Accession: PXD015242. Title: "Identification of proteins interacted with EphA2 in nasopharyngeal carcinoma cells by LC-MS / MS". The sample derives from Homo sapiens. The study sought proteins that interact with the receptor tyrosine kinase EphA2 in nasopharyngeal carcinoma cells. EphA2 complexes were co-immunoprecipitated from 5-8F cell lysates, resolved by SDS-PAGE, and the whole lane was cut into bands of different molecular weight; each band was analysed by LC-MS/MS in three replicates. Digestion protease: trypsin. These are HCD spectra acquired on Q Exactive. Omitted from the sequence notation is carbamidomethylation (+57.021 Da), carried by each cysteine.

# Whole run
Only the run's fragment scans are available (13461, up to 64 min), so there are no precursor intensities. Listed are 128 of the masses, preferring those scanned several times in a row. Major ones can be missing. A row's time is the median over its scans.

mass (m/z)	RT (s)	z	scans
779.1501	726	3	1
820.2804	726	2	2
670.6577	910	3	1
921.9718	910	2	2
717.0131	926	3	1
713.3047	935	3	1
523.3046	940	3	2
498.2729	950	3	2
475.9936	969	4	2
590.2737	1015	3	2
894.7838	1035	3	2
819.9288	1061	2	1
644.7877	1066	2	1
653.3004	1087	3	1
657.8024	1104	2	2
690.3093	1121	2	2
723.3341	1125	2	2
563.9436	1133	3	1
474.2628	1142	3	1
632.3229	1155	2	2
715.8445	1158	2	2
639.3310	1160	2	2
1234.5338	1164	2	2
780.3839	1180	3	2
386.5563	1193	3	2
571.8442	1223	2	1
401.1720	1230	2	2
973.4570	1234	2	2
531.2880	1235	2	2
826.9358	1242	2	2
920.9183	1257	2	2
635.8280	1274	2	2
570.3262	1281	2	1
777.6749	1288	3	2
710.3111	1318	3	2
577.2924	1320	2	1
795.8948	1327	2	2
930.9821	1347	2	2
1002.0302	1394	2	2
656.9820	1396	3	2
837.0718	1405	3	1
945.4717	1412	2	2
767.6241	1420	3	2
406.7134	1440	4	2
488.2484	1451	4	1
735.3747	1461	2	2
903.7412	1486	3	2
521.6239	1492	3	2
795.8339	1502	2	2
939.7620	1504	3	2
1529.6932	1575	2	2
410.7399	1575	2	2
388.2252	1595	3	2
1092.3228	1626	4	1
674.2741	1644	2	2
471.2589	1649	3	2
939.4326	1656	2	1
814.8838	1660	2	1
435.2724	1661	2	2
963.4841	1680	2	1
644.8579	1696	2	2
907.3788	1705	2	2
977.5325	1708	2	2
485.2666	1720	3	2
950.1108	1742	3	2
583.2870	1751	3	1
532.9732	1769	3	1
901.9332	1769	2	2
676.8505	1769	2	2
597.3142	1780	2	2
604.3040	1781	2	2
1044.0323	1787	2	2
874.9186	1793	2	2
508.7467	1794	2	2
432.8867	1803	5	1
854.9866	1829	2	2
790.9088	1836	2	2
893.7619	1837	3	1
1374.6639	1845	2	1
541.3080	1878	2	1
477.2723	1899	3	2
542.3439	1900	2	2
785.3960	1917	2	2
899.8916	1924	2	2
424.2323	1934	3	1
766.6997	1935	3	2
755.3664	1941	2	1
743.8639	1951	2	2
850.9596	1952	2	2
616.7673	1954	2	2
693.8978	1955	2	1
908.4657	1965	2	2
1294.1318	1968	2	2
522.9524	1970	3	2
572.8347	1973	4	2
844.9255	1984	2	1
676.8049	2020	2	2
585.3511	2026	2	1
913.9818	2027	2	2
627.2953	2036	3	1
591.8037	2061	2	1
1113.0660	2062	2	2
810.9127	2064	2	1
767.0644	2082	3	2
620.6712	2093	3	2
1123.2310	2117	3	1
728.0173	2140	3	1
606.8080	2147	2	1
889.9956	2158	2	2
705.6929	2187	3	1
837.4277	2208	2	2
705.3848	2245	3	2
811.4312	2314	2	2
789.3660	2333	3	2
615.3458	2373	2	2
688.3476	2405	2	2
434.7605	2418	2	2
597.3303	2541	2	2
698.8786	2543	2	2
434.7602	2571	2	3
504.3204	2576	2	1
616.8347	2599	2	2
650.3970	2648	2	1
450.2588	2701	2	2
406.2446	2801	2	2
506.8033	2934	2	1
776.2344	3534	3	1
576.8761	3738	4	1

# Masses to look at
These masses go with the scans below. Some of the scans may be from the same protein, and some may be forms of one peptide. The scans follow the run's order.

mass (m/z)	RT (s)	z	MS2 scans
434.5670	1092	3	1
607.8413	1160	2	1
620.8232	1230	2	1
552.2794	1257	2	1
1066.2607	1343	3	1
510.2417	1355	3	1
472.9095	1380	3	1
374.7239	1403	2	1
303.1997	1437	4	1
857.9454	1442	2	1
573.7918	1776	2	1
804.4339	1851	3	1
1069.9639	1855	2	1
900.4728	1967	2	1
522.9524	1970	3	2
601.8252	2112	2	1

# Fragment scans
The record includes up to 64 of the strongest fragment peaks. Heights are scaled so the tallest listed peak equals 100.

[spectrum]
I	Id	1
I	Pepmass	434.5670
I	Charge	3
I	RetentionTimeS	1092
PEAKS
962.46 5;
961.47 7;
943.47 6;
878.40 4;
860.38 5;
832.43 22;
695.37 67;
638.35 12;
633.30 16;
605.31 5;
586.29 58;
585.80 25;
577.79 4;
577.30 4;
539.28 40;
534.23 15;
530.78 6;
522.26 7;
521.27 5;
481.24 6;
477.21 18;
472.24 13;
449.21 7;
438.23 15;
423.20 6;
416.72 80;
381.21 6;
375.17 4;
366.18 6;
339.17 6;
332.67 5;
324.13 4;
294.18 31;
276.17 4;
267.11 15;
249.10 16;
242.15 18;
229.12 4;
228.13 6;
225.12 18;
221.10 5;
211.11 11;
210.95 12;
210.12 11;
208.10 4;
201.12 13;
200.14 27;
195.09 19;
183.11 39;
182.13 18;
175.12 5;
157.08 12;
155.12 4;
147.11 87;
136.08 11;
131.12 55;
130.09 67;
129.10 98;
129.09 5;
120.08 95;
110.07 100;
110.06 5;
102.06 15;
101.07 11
Call: IQVEHGVTGSFK
Estimated probability: 99%
Assigned peaks:
* 110.07 = Imm-H
* 129.10 = y1-H2O
* 120.08 = Imm-F
* 147.11 = y1
* 416.72 = y8++
* 130.09 = y1-NH3
* 695.37 = y7
* 586.29 = y11-NH3++
* 539.28 = y5
* 183.11 = internal VT-H2O
* 294.18 = y2
* 200.14 = internal QV-CO
* 585.80 = y11-H2O++
* 832.43 = y8
* 195.09 = internal HG
* 242.15 = b2
* 225.12 = b2-NH3
* 249.10 = internal EH-H2O
* 267.11 = internal EH
* 438.23 = y4
* 102.06 = Imm-E
* 201.12 = internal VT
* 472.24 = y9-H2O++
* 638.35 = y6
* 101.07 = Imm-Q
* 211.11 = y4-NH3++
* 961.47 = y9
* 423.20 = internal VEHG
* 481.24 = y9++
* 366.18 = internal VEH
* 530.78 = y10++
* 228.13 = internal QV
* 943.47 = y9-H2O
* 381.21 = y3
* 332.67 = b6++
* 521.27 = y5-H2O
* 276.17 = y2-H2O
* 229.12 = internal VE
* 324.13 = internal EHG

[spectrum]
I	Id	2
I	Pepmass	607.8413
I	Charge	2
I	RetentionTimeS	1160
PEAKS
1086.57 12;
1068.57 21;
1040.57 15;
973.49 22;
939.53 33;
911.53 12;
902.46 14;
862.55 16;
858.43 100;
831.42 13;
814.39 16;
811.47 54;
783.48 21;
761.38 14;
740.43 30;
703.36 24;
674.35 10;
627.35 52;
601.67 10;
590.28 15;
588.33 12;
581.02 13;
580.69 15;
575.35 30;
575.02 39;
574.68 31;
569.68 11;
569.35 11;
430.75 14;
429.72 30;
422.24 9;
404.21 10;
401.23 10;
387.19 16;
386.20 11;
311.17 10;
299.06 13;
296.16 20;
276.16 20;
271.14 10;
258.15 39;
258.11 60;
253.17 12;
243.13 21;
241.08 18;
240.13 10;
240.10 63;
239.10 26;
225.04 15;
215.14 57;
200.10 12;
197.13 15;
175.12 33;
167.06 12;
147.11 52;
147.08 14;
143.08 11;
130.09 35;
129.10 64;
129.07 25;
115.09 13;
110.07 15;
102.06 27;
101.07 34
Call: LRELDLAQEK
Estimated probability: 99%
Assigned peaks:
* 129.10 = y1-H2O
* 811.47 = b7
* 627.35 = b5
* 147.11 = y1
* 258.15 = y2-H2O
* 130.09 = y1-NH3
* 101.07 = Imm-Q
* 939.53 = b8
* 740.43 = b6
* 102.06 = Imm-E
* 703.36 = y6
* 1068.57 = b9
* 783.48 = a7
* 276.16 = y2
* 387.19 = y3-NH3
* 253.17 = b2-NH3
* 911.53 = a8
* 588.33 = y5
* 386.20 = y3-H2O
* 404.21 = y3
Likely also present: ELAAQLNEEAK, 2+, precursor 608.32. Ions: b2 243.13, y5 590.28, y7 831.42, y8 902.46, y9 973.49, y10 1086.57

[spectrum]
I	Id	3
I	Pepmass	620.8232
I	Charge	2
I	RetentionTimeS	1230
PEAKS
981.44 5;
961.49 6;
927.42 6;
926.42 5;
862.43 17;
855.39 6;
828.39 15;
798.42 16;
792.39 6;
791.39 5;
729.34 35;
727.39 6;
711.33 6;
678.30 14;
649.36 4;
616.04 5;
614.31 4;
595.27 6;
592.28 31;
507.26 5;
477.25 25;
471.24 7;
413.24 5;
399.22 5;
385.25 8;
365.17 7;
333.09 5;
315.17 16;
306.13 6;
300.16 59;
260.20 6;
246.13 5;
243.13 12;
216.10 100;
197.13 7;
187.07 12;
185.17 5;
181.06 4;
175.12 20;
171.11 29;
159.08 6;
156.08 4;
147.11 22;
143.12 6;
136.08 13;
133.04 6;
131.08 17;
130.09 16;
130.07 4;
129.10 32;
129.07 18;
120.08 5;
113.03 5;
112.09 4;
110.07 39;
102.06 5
Call: LGELVHN[Deamidated]GCIK
Estimated probability: 99%
Assigned peaks:
* 300.16 = b3
* 110.07 = Imm-H
* 729.34 = y6
* 129.10 = y1-H2O
* 592.28 = y5
* 171.11 = b2
* 477.25 = y4
* 147.11 = y1
* 130.09 = y1-NH3
* 828.39 = y7
* 243.13 = internal EL
* 187.07 = internal GE
* 471.24 = y8++
* 365.17 = y6++
* 133.04 = Imm-C(cam)
* 143.12 = a2
* 159.08 = internal GE-CO
* 260.20 = y2
* 333.09 = internal N[Deamidated]GC
* 102.06 = Imm-E
* 413.24 = b4
* 399.22 = internal GELV
* 981.44 = b9
* 649.36 = b6

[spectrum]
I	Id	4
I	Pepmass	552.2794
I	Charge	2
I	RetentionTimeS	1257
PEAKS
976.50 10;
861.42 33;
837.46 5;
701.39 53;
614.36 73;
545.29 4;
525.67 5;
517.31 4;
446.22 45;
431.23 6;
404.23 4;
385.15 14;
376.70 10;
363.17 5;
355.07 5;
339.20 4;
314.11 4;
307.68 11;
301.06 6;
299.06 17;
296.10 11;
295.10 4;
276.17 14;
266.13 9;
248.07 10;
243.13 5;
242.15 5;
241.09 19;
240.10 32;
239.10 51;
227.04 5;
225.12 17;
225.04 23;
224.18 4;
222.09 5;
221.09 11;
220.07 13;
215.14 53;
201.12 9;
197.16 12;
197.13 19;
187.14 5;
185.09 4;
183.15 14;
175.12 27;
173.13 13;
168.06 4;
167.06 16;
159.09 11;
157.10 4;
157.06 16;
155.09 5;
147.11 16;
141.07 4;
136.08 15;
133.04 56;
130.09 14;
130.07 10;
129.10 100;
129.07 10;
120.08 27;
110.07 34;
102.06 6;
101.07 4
Call: ELCSPLQTR
Estimated probability: 99%
Assigned peaks:
* 614.36 = y5
* 133.04 = Imm-C(cam)
* 215.14 = a2
* 701.39 = y6
* 861.42 = y7
* 175.12 = y1
* 225.12 = b2-H2O
* 385.15 = b3-H2O
* 276.17 = y2
* 307.68 = y5++
* 102.06 = a1
* 243.13 = b2
* 339.20 = internal PLQ
* 404.23 = y3
* 101.07 = Imm-Q
* 517.31 = y4

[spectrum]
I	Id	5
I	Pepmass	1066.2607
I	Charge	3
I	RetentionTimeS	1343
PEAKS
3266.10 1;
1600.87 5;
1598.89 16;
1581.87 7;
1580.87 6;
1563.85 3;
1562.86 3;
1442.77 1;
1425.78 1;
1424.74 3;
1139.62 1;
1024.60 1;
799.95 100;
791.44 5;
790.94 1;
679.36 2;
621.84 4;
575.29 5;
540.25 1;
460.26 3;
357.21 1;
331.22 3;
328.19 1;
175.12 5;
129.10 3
Call: [Gln->pyro-Glu]-QLIPIFTDVALKFEHQLIKLSDVFGSVR
Estimated probability: 45%
Alternative assignments: TGGEKNTVIVISLGQHFRPFPIDVFIRR (15%)
More than one sequence is compatible with the scan.
Assigned peaks, taking the likeliest candidate:
* 799.95 = b14++
* 1598.89 = b14
* 1581.87 = b14-NH3
* 1580.87 = b14-H2O
* 175.12 = y1
* 791.44 = b14-NH3++
* 790.94 = b14-H2O++

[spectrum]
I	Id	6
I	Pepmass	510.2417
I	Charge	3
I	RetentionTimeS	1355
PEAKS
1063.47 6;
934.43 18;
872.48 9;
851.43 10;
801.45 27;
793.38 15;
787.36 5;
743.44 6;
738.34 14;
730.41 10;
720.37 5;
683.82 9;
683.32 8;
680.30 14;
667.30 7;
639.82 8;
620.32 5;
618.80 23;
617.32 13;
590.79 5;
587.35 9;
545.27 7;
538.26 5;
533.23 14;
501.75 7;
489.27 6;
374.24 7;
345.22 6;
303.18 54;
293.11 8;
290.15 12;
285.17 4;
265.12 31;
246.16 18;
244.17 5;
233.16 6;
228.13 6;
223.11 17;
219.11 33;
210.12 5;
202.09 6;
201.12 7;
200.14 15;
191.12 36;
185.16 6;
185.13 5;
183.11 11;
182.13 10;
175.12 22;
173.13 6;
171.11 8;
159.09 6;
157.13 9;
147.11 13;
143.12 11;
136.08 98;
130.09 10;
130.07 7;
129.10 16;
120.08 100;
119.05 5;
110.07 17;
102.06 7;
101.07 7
Call: YEFGSLREEDQR
Estimated probability: 90%
Assigned peaks:
* 120.08 = Imm-F
* 136.08 = Imm-Y
* 303.18 = y2
* 265.12 = a2
* 618.80 = y10++
* 175.12 = y1
* 683.82 = y11++ isotope
* 293.11 = b2
* 683.32 = y11++
* 101.07 = Imm-Q
* 102.06 = Imm-E
* 545.27 = y9++
* 285.17 = y2-H2O

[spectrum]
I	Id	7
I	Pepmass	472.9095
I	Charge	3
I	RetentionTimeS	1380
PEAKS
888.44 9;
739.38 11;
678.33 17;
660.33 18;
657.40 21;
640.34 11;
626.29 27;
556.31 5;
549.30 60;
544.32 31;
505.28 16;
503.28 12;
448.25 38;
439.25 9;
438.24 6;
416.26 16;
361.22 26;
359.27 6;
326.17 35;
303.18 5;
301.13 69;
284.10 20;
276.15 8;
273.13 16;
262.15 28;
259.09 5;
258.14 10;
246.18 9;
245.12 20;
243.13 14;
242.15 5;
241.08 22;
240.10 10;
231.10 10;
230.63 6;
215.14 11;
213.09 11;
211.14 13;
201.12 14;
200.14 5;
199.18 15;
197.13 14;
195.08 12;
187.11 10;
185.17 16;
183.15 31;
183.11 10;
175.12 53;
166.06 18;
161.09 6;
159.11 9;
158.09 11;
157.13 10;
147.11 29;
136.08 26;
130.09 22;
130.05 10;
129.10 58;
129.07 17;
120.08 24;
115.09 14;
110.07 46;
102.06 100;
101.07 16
Call: YHPIDIETSVSR
Estimated probability: 99%
Assigned peaks:
* 102.06 = Imm-E
* 301.13 = b2
* 549.30 = y5
* 175.12 = y1
* 110.07 = Imm-H
* 448.25 = y4
* 326.17 = internal PID
* 262.15 = y2
* 626.29 = b5
* 361.22 = y3
* 136.08 = Imm-Y
* 245.12 = y2-NH3
* 660.33 = y6-H2O
* 273.13 = a2
* 739.38 = b6
* 158.09 = y1-NH3
* 439.25 = internal PIDI
* 888.44 = y8-H2O

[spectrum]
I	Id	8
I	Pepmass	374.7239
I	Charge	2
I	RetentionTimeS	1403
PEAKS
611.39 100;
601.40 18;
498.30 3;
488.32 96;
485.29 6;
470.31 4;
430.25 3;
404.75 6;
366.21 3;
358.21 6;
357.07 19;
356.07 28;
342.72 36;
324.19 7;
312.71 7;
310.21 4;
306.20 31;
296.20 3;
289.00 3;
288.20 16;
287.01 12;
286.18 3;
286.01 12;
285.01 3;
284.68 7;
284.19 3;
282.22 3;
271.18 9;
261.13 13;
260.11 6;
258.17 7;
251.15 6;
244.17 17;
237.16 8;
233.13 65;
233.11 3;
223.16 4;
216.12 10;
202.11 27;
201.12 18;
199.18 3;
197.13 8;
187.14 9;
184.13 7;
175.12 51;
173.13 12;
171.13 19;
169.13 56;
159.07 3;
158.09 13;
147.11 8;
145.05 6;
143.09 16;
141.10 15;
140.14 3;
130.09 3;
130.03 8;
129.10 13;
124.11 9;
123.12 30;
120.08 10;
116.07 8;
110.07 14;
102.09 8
Call: M[Oxidation]LKAAAK
Estimated probability: 85%
Assigned peaks:
* 488.32 = y5
* 233.13 = a2
* 342.72 = prec-CH4SO++
* 601.40 = y6
* 201.12 = y2-NH3
* 261.13 = b2
* 129.10 = y1-H2O
* 271.18 = y3-H2O
* 197.13 = b2-CH4SO
* 147.11 = y1
* 130.09 = y1-NH3
* 366.21 = prec-NH3++

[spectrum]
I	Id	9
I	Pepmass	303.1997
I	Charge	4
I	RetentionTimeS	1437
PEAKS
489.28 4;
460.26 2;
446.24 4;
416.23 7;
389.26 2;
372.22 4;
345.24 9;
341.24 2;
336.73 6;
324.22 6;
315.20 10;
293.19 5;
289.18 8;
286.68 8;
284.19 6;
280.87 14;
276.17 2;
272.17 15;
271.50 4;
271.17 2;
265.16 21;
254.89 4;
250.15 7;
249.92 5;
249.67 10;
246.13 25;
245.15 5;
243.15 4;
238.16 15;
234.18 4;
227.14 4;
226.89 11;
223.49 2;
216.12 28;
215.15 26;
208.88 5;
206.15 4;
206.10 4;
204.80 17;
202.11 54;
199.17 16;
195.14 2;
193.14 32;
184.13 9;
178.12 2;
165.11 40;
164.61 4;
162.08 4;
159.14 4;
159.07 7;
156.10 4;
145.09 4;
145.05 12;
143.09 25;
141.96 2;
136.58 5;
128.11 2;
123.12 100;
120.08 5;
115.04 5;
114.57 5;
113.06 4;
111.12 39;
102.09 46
Call: unidentified

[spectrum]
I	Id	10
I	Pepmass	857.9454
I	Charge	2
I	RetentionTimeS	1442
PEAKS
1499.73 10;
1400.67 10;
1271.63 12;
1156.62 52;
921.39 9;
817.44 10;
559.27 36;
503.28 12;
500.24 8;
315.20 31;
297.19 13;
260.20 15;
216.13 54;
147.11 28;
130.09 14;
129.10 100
Call: SKVEDPEINSIQDIK
Estimated probability: 99%
Assigned peaks:
* 129.10 = y1-H2O
* 216.13 = b2
* 1156.62 = y10
* 559.27 = b5
* 315.20 = b3
* 147.11 = y1
* 260.20 = y2
* 130.09 = y1-NH3
* 297.19 = b3-H2O
* 503.28 = y4
* 1271.63 = y11
* 817.44 = y7
* 1400.67 = y12
* 1499.73 = y13

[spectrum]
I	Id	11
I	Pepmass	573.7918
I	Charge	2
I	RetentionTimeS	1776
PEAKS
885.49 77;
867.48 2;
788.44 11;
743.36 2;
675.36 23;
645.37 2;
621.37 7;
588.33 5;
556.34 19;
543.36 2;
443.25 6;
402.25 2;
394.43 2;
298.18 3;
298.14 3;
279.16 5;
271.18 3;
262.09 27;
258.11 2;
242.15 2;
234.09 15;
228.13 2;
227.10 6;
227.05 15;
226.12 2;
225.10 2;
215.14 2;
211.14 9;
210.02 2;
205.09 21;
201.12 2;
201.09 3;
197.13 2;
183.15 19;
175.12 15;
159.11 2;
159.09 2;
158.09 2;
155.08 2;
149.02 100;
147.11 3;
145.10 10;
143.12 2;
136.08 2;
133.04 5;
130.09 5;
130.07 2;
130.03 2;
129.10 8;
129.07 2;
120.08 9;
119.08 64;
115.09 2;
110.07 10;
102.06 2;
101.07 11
Call: TCPLSWVQR
Estimated probability: 99%
Assigned peaks:
* 885.49 = y7
* 262.09 = b2
* 675.36 = y5
* 175.12 = y1
* 234.09 = a2
* 101.07 = Imm-Q
* 788.44 = y6
* 443.25 = y7++
* 588.33 = y4
* 133.04 = Imm-C(cam)
* 298.18 = internal PLS
* 402.25 = y3
* 867.48 = y7-H2O
* 158.09 = y1-NH3
* 159.09 = Imm-W

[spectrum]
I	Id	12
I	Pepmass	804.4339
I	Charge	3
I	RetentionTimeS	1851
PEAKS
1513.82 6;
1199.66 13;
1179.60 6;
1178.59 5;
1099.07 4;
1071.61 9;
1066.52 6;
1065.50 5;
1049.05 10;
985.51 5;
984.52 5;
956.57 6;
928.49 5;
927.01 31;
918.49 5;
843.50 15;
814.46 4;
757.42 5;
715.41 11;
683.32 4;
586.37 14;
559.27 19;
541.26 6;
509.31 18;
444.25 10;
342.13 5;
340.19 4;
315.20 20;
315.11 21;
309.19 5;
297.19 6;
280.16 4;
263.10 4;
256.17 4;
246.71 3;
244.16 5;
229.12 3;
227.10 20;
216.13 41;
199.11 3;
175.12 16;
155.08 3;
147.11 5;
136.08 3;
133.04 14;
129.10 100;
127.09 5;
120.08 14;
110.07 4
Relative to scan 10, this peptide measures about 696.40 Da heavier. Recurring here: that scan's b2, b3 and b5. Shifted by that mass: scan 10's y1 to 843.50 (y7 here), y4 to 1199.66 (y10 here), y7 to 1513.82 (y13 here).
Call: SKVEDPEINSIQDIKEGQLLR
Estimated probability: 99%
Assigned peaks:
* 216.13 = b2
* 927.01 = y16++
* 315.20 = b3
* 227.10 = internal PE
* 559.27 = b5
* 175.12 = y1
* 843.50 = y7
* 586.37 = y5
* 1199.66 = y10
* 715.41 = y6
* 444.25 = b4
* 1049.05 = y18++
* 1071.61 = y9
* 297.19 = b3-H2O
* 1513.82 = y13
* 541.26 = b5-H2O
* 956.57 = y8
* 918.49 = y16-NH3++
* 984.52 = y17++
* 342.13 = internal EDP
* 757.42 = y13++
* 340.19 = internal PEI
* 199.11 = b2-NH3
* 229.12 = internal VE

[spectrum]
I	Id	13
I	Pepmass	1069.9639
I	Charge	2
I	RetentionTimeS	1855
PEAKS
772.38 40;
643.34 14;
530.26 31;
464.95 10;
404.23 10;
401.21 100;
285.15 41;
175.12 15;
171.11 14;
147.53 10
Call: VANFSNM[Oxidation]DEDDIELEPER
Estimated probability: 90%
Assigned peaks:
* 401.21 = y3
* 285.15 = b3
* 772.38 = y6
* 530.26 = y4
* 175.12 = y1
* 171.11 = b2
* 643.34 = y5

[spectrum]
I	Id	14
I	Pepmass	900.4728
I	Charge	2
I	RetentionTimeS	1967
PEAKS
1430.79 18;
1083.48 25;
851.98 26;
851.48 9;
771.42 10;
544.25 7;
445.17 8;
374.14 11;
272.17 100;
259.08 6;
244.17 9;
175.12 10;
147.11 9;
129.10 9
Call: KSEDFVKDSELHLPR
Estimated probability: 60%
Assigned peaks:
* 272.17 = y2
* 175.12 = y1
* 851.48 = y7

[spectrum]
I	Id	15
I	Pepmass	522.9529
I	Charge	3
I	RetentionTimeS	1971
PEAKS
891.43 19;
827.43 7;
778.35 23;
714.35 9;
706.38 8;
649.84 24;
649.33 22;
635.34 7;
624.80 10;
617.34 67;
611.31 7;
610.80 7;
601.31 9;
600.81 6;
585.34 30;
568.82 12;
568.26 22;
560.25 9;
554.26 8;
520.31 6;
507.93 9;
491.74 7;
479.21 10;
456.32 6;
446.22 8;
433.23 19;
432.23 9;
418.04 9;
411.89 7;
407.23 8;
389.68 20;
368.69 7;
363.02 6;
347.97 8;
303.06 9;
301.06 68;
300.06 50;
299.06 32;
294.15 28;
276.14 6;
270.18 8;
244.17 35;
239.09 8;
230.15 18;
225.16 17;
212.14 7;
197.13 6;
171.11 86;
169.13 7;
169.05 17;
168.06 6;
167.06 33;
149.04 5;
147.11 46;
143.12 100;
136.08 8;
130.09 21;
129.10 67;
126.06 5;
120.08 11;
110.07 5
Call: GLVPPM[Oxidation]HLADILM[Oxidation]K
Estimated probability: 99%
Assigned peaks:
* 143.12 = a2
* 171.11 = b2
* 617.34 = y5-H2O
* 129.10 = y1-H2O
* 147.11 = y1
* 294.15 = y2
* 649.84 = y11++ isotope
* 649.33 = y11++
* 130.09 = y1-NH3
* 433.23 = y11+++
* 230.15 = y2-CH4SO
* 479.21 = internal PPM[Oxidation]H
* 407.23 = y3
* 270.18 = b3
* 706.38 = y6
* 611.31 = b6
* 635.34 = y5
* 600.81 = y10++
* 456.32 = y4-CH4SO
* 276.14 = y2-H2O
* 110.07 = Imm-H

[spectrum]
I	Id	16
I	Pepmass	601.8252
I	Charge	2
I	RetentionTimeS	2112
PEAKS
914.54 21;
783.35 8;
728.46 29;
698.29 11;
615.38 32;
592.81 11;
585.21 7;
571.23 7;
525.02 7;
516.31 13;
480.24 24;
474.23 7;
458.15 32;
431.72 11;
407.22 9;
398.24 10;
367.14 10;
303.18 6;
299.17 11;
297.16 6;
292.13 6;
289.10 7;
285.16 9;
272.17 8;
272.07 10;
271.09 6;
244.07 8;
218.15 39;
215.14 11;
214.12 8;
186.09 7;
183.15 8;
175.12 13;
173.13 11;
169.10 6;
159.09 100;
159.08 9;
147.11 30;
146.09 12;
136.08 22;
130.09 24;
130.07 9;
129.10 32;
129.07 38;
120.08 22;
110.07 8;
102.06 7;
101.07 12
Call: QCWLVNALAK
Estimated probability: 99%
Assigned peaks:
* 159.09 = Imm-W
* 218.15 = y2
* 615.38 = y6
* 129.10 = y1-H2O
* 458.15 = b3-NH3
* 147.11 = y1
* 728.46 = y7
* 130.09 = y1-NH3
* 516.31 = y5
* 101.07 = a1
* 592.81 = prec-H2O++
* 299.17 = internal NAL
* 272.07 = b2-NH3
* 398.24 = internal LVNA
* 285.16 = internal VNA
* 214.12 = internal VN
* 783.35 = b6-H2O
* 571.23 = b4-NH3
* 186.09 = internal NA
* 289.10 = b2
* 271.09 = b2-H2O

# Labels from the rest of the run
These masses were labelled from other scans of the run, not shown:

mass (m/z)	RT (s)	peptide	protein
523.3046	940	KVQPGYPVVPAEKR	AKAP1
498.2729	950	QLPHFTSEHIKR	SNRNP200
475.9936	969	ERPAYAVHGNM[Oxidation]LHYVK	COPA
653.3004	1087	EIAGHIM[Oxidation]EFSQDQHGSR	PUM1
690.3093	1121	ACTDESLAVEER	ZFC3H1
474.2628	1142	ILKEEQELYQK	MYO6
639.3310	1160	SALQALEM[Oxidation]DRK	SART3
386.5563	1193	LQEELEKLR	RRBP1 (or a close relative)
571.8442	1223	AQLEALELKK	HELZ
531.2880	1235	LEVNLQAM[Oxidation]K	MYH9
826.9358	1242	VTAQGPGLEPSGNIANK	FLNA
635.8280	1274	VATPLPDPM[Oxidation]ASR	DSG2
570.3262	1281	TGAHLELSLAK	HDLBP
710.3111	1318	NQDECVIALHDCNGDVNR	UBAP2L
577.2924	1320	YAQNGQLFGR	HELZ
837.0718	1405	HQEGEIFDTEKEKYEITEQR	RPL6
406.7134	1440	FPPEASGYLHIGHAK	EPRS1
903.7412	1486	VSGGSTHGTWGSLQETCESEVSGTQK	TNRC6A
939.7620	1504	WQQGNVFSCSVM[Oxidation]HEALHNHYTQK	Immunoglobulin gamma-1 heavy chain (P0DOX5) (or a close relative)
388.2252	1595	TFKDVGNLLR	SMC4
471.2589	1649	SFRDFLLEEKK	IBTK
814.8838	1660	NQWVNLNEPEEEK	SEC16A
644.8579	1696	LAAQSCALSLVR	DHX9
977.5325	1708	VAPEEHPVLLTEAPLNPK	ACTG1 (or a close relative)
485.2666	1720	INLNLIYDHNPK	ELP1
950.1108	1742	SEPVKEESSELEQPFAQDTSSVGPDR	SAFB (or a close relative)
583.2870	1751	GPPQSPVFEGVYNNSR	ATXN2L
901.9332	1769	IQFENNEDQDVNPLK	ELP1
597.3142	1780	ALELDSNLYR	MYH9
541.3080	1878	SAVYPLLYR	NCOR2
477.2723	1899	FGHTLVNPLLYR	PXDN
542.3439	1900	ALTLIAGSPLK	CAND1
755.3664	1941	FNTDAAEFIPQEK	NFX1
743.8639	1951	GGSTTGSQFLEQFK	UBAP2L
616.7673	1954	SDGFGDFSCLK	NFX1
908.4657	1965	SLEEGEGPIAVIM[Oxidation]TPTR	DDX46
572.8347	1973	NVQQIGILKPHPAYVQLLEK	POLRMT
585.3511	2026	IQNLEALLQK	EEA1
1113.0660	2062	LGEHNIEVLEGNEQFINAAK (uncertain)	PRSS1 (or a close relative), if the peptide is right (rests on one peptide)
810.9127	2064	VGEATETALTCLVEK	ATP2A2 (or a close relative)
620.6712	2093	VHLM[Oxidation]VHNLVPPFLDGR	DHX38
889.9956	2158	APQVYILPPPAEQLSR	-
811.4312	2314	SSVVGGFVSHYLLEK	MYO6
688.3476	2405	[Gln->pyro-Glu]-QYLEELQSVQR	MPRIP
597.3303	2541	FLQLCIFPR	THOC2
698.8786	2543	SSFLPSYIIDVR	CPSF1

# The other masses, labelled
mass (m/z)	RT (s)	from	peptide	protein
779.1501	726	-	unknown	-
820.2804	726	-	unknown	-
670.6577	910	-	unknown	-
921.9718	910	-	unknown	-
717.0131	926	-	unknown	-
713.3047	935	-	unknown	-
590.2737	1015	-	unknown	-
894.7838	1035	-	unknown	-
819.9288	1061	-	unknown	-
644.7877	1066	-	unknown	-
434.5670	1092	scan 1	IQVEHGVTGSFK	PIK3C2B
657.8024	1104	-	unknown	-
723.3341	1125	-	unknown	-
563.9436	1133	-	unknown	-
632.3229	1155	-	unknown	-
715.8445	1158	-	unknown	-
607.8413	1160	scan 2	LRELDLAQEK	PIK3C2B
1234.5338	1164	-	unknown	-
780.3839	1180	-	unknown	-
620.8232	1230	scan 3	LGELVHN[Deamidated]GCIK	CHD1
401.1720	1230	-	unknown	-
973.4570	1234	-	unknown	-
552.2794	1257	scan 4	ELCSPLQTR	PIK3C2B
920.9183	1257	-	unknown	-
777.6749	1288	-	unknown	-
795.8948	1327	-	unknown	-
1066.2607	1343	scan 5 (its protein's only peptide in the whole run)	[Gln->pyro-Glu]-QLIPIFTDVALKFEHQLIKLSDVFGSVR (only a guess)	GTF3C4, if the peptide is right (rests on one peptide)
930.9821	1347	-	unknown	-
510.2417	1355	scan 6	YEFGSLREEDQR	PIK3C2B
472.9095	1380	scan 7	YHPIDIETSVSR	DIP2B
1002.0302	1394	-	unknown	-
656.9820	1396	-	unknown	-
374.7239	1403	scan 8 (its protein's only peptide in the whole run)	M[Oxidation]LKAAAK	BBIP1 (rests on one peptide)
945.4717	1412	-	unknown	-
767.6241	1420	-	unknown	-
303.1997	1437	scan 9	unknown	-
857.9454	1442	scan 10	SKVEDPEINSIQDIK	PDCD11
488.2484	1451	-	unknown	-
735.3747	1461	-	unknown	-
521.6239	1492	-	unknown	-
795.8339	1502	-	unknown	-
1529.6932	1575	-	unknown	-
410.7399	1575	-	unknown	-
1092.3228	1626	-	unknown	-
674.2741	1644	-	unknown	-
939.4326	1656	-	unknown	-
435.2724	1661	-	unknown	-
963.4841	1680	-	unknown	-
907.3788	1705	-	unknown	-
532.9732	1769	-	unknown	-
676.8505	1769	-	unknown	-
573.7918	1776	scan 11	TCPLSWVQR	DIP2B
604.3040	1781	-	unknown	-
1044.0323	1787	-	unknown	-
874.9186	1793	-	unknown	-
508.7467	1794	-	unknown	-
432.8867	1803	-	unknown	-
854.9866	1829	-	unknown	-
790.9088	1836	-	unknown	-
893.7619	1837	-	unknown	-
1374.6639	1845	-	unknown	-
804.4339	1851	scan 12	SKVEDPEINSIQDIKEGQLLR	PDCD11
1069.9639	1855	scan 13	VANFSNM[Oxidation]DEDDIELEPER	CHD1
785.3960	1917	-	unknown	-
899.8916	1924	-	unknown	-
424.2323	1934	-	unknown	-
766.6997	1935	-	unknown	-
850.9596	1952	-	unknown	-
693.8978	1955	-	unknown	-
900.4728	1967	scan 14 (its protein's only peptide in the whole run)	KSEDFVKDSELHLPR (uncertain)	USP42, if the peptide is right (rests on one peptide)
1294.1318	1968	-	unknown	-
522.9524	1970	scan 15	GLVPPM[Oxidation]HLADILM[Oxidation]K	PDCD11
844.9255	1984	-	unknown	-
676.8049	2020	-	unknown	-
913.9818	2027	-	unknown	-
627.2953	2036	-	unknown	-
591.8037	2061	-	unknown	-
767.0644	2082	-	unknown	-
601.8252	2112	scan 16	QCWLVNALAK	PIK3C2B
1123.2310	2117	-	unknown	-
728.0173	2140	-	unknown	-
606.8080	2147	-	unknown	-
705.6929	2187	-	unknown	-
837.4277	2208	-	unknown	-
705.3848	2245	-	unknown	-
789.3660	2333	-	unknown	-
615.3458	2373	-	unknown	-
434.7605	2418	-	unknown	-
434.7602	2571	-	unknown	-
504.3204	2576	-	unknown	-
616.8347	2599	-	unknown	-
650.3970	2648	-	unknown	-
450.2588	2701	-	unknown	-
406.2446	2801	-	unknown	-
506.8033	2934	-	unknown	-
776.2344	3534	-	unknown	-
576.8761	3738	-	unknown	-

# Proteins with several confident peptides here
- Scans 1, 2, 4, 6 and 16: 5 peptides of Phosphatidylinositol 4-phosphate 3-kinase C2 domain-containing subunit beta (PIK3C2B, O00750). These scans cover residues 664-672, 806-817, 993-1002, 1141-1152 and 1611-1620 of its 1634 residues.
- Scans 3 and 13: 2 peptides of Chromodomain-helicase-DNA-binding protein 1 (CHD1, O14646). These scans cover residues 1021-1038 and 1168-1178 of its 1710 residues.
- Scans 7 and 11: 2 peptides of Disco-interacting protein 2 homolog B (DIP2B, Q9P265). These scans cover residues 591-599 and 1474-1485 of its 1576 residues.
- Scans 10, 12 and 15: 3 peptides of Protein RRP5 homolog (PDCD11, Q14690). These scans cover residues 478-491 and 1308-1328 of its 1871 residues.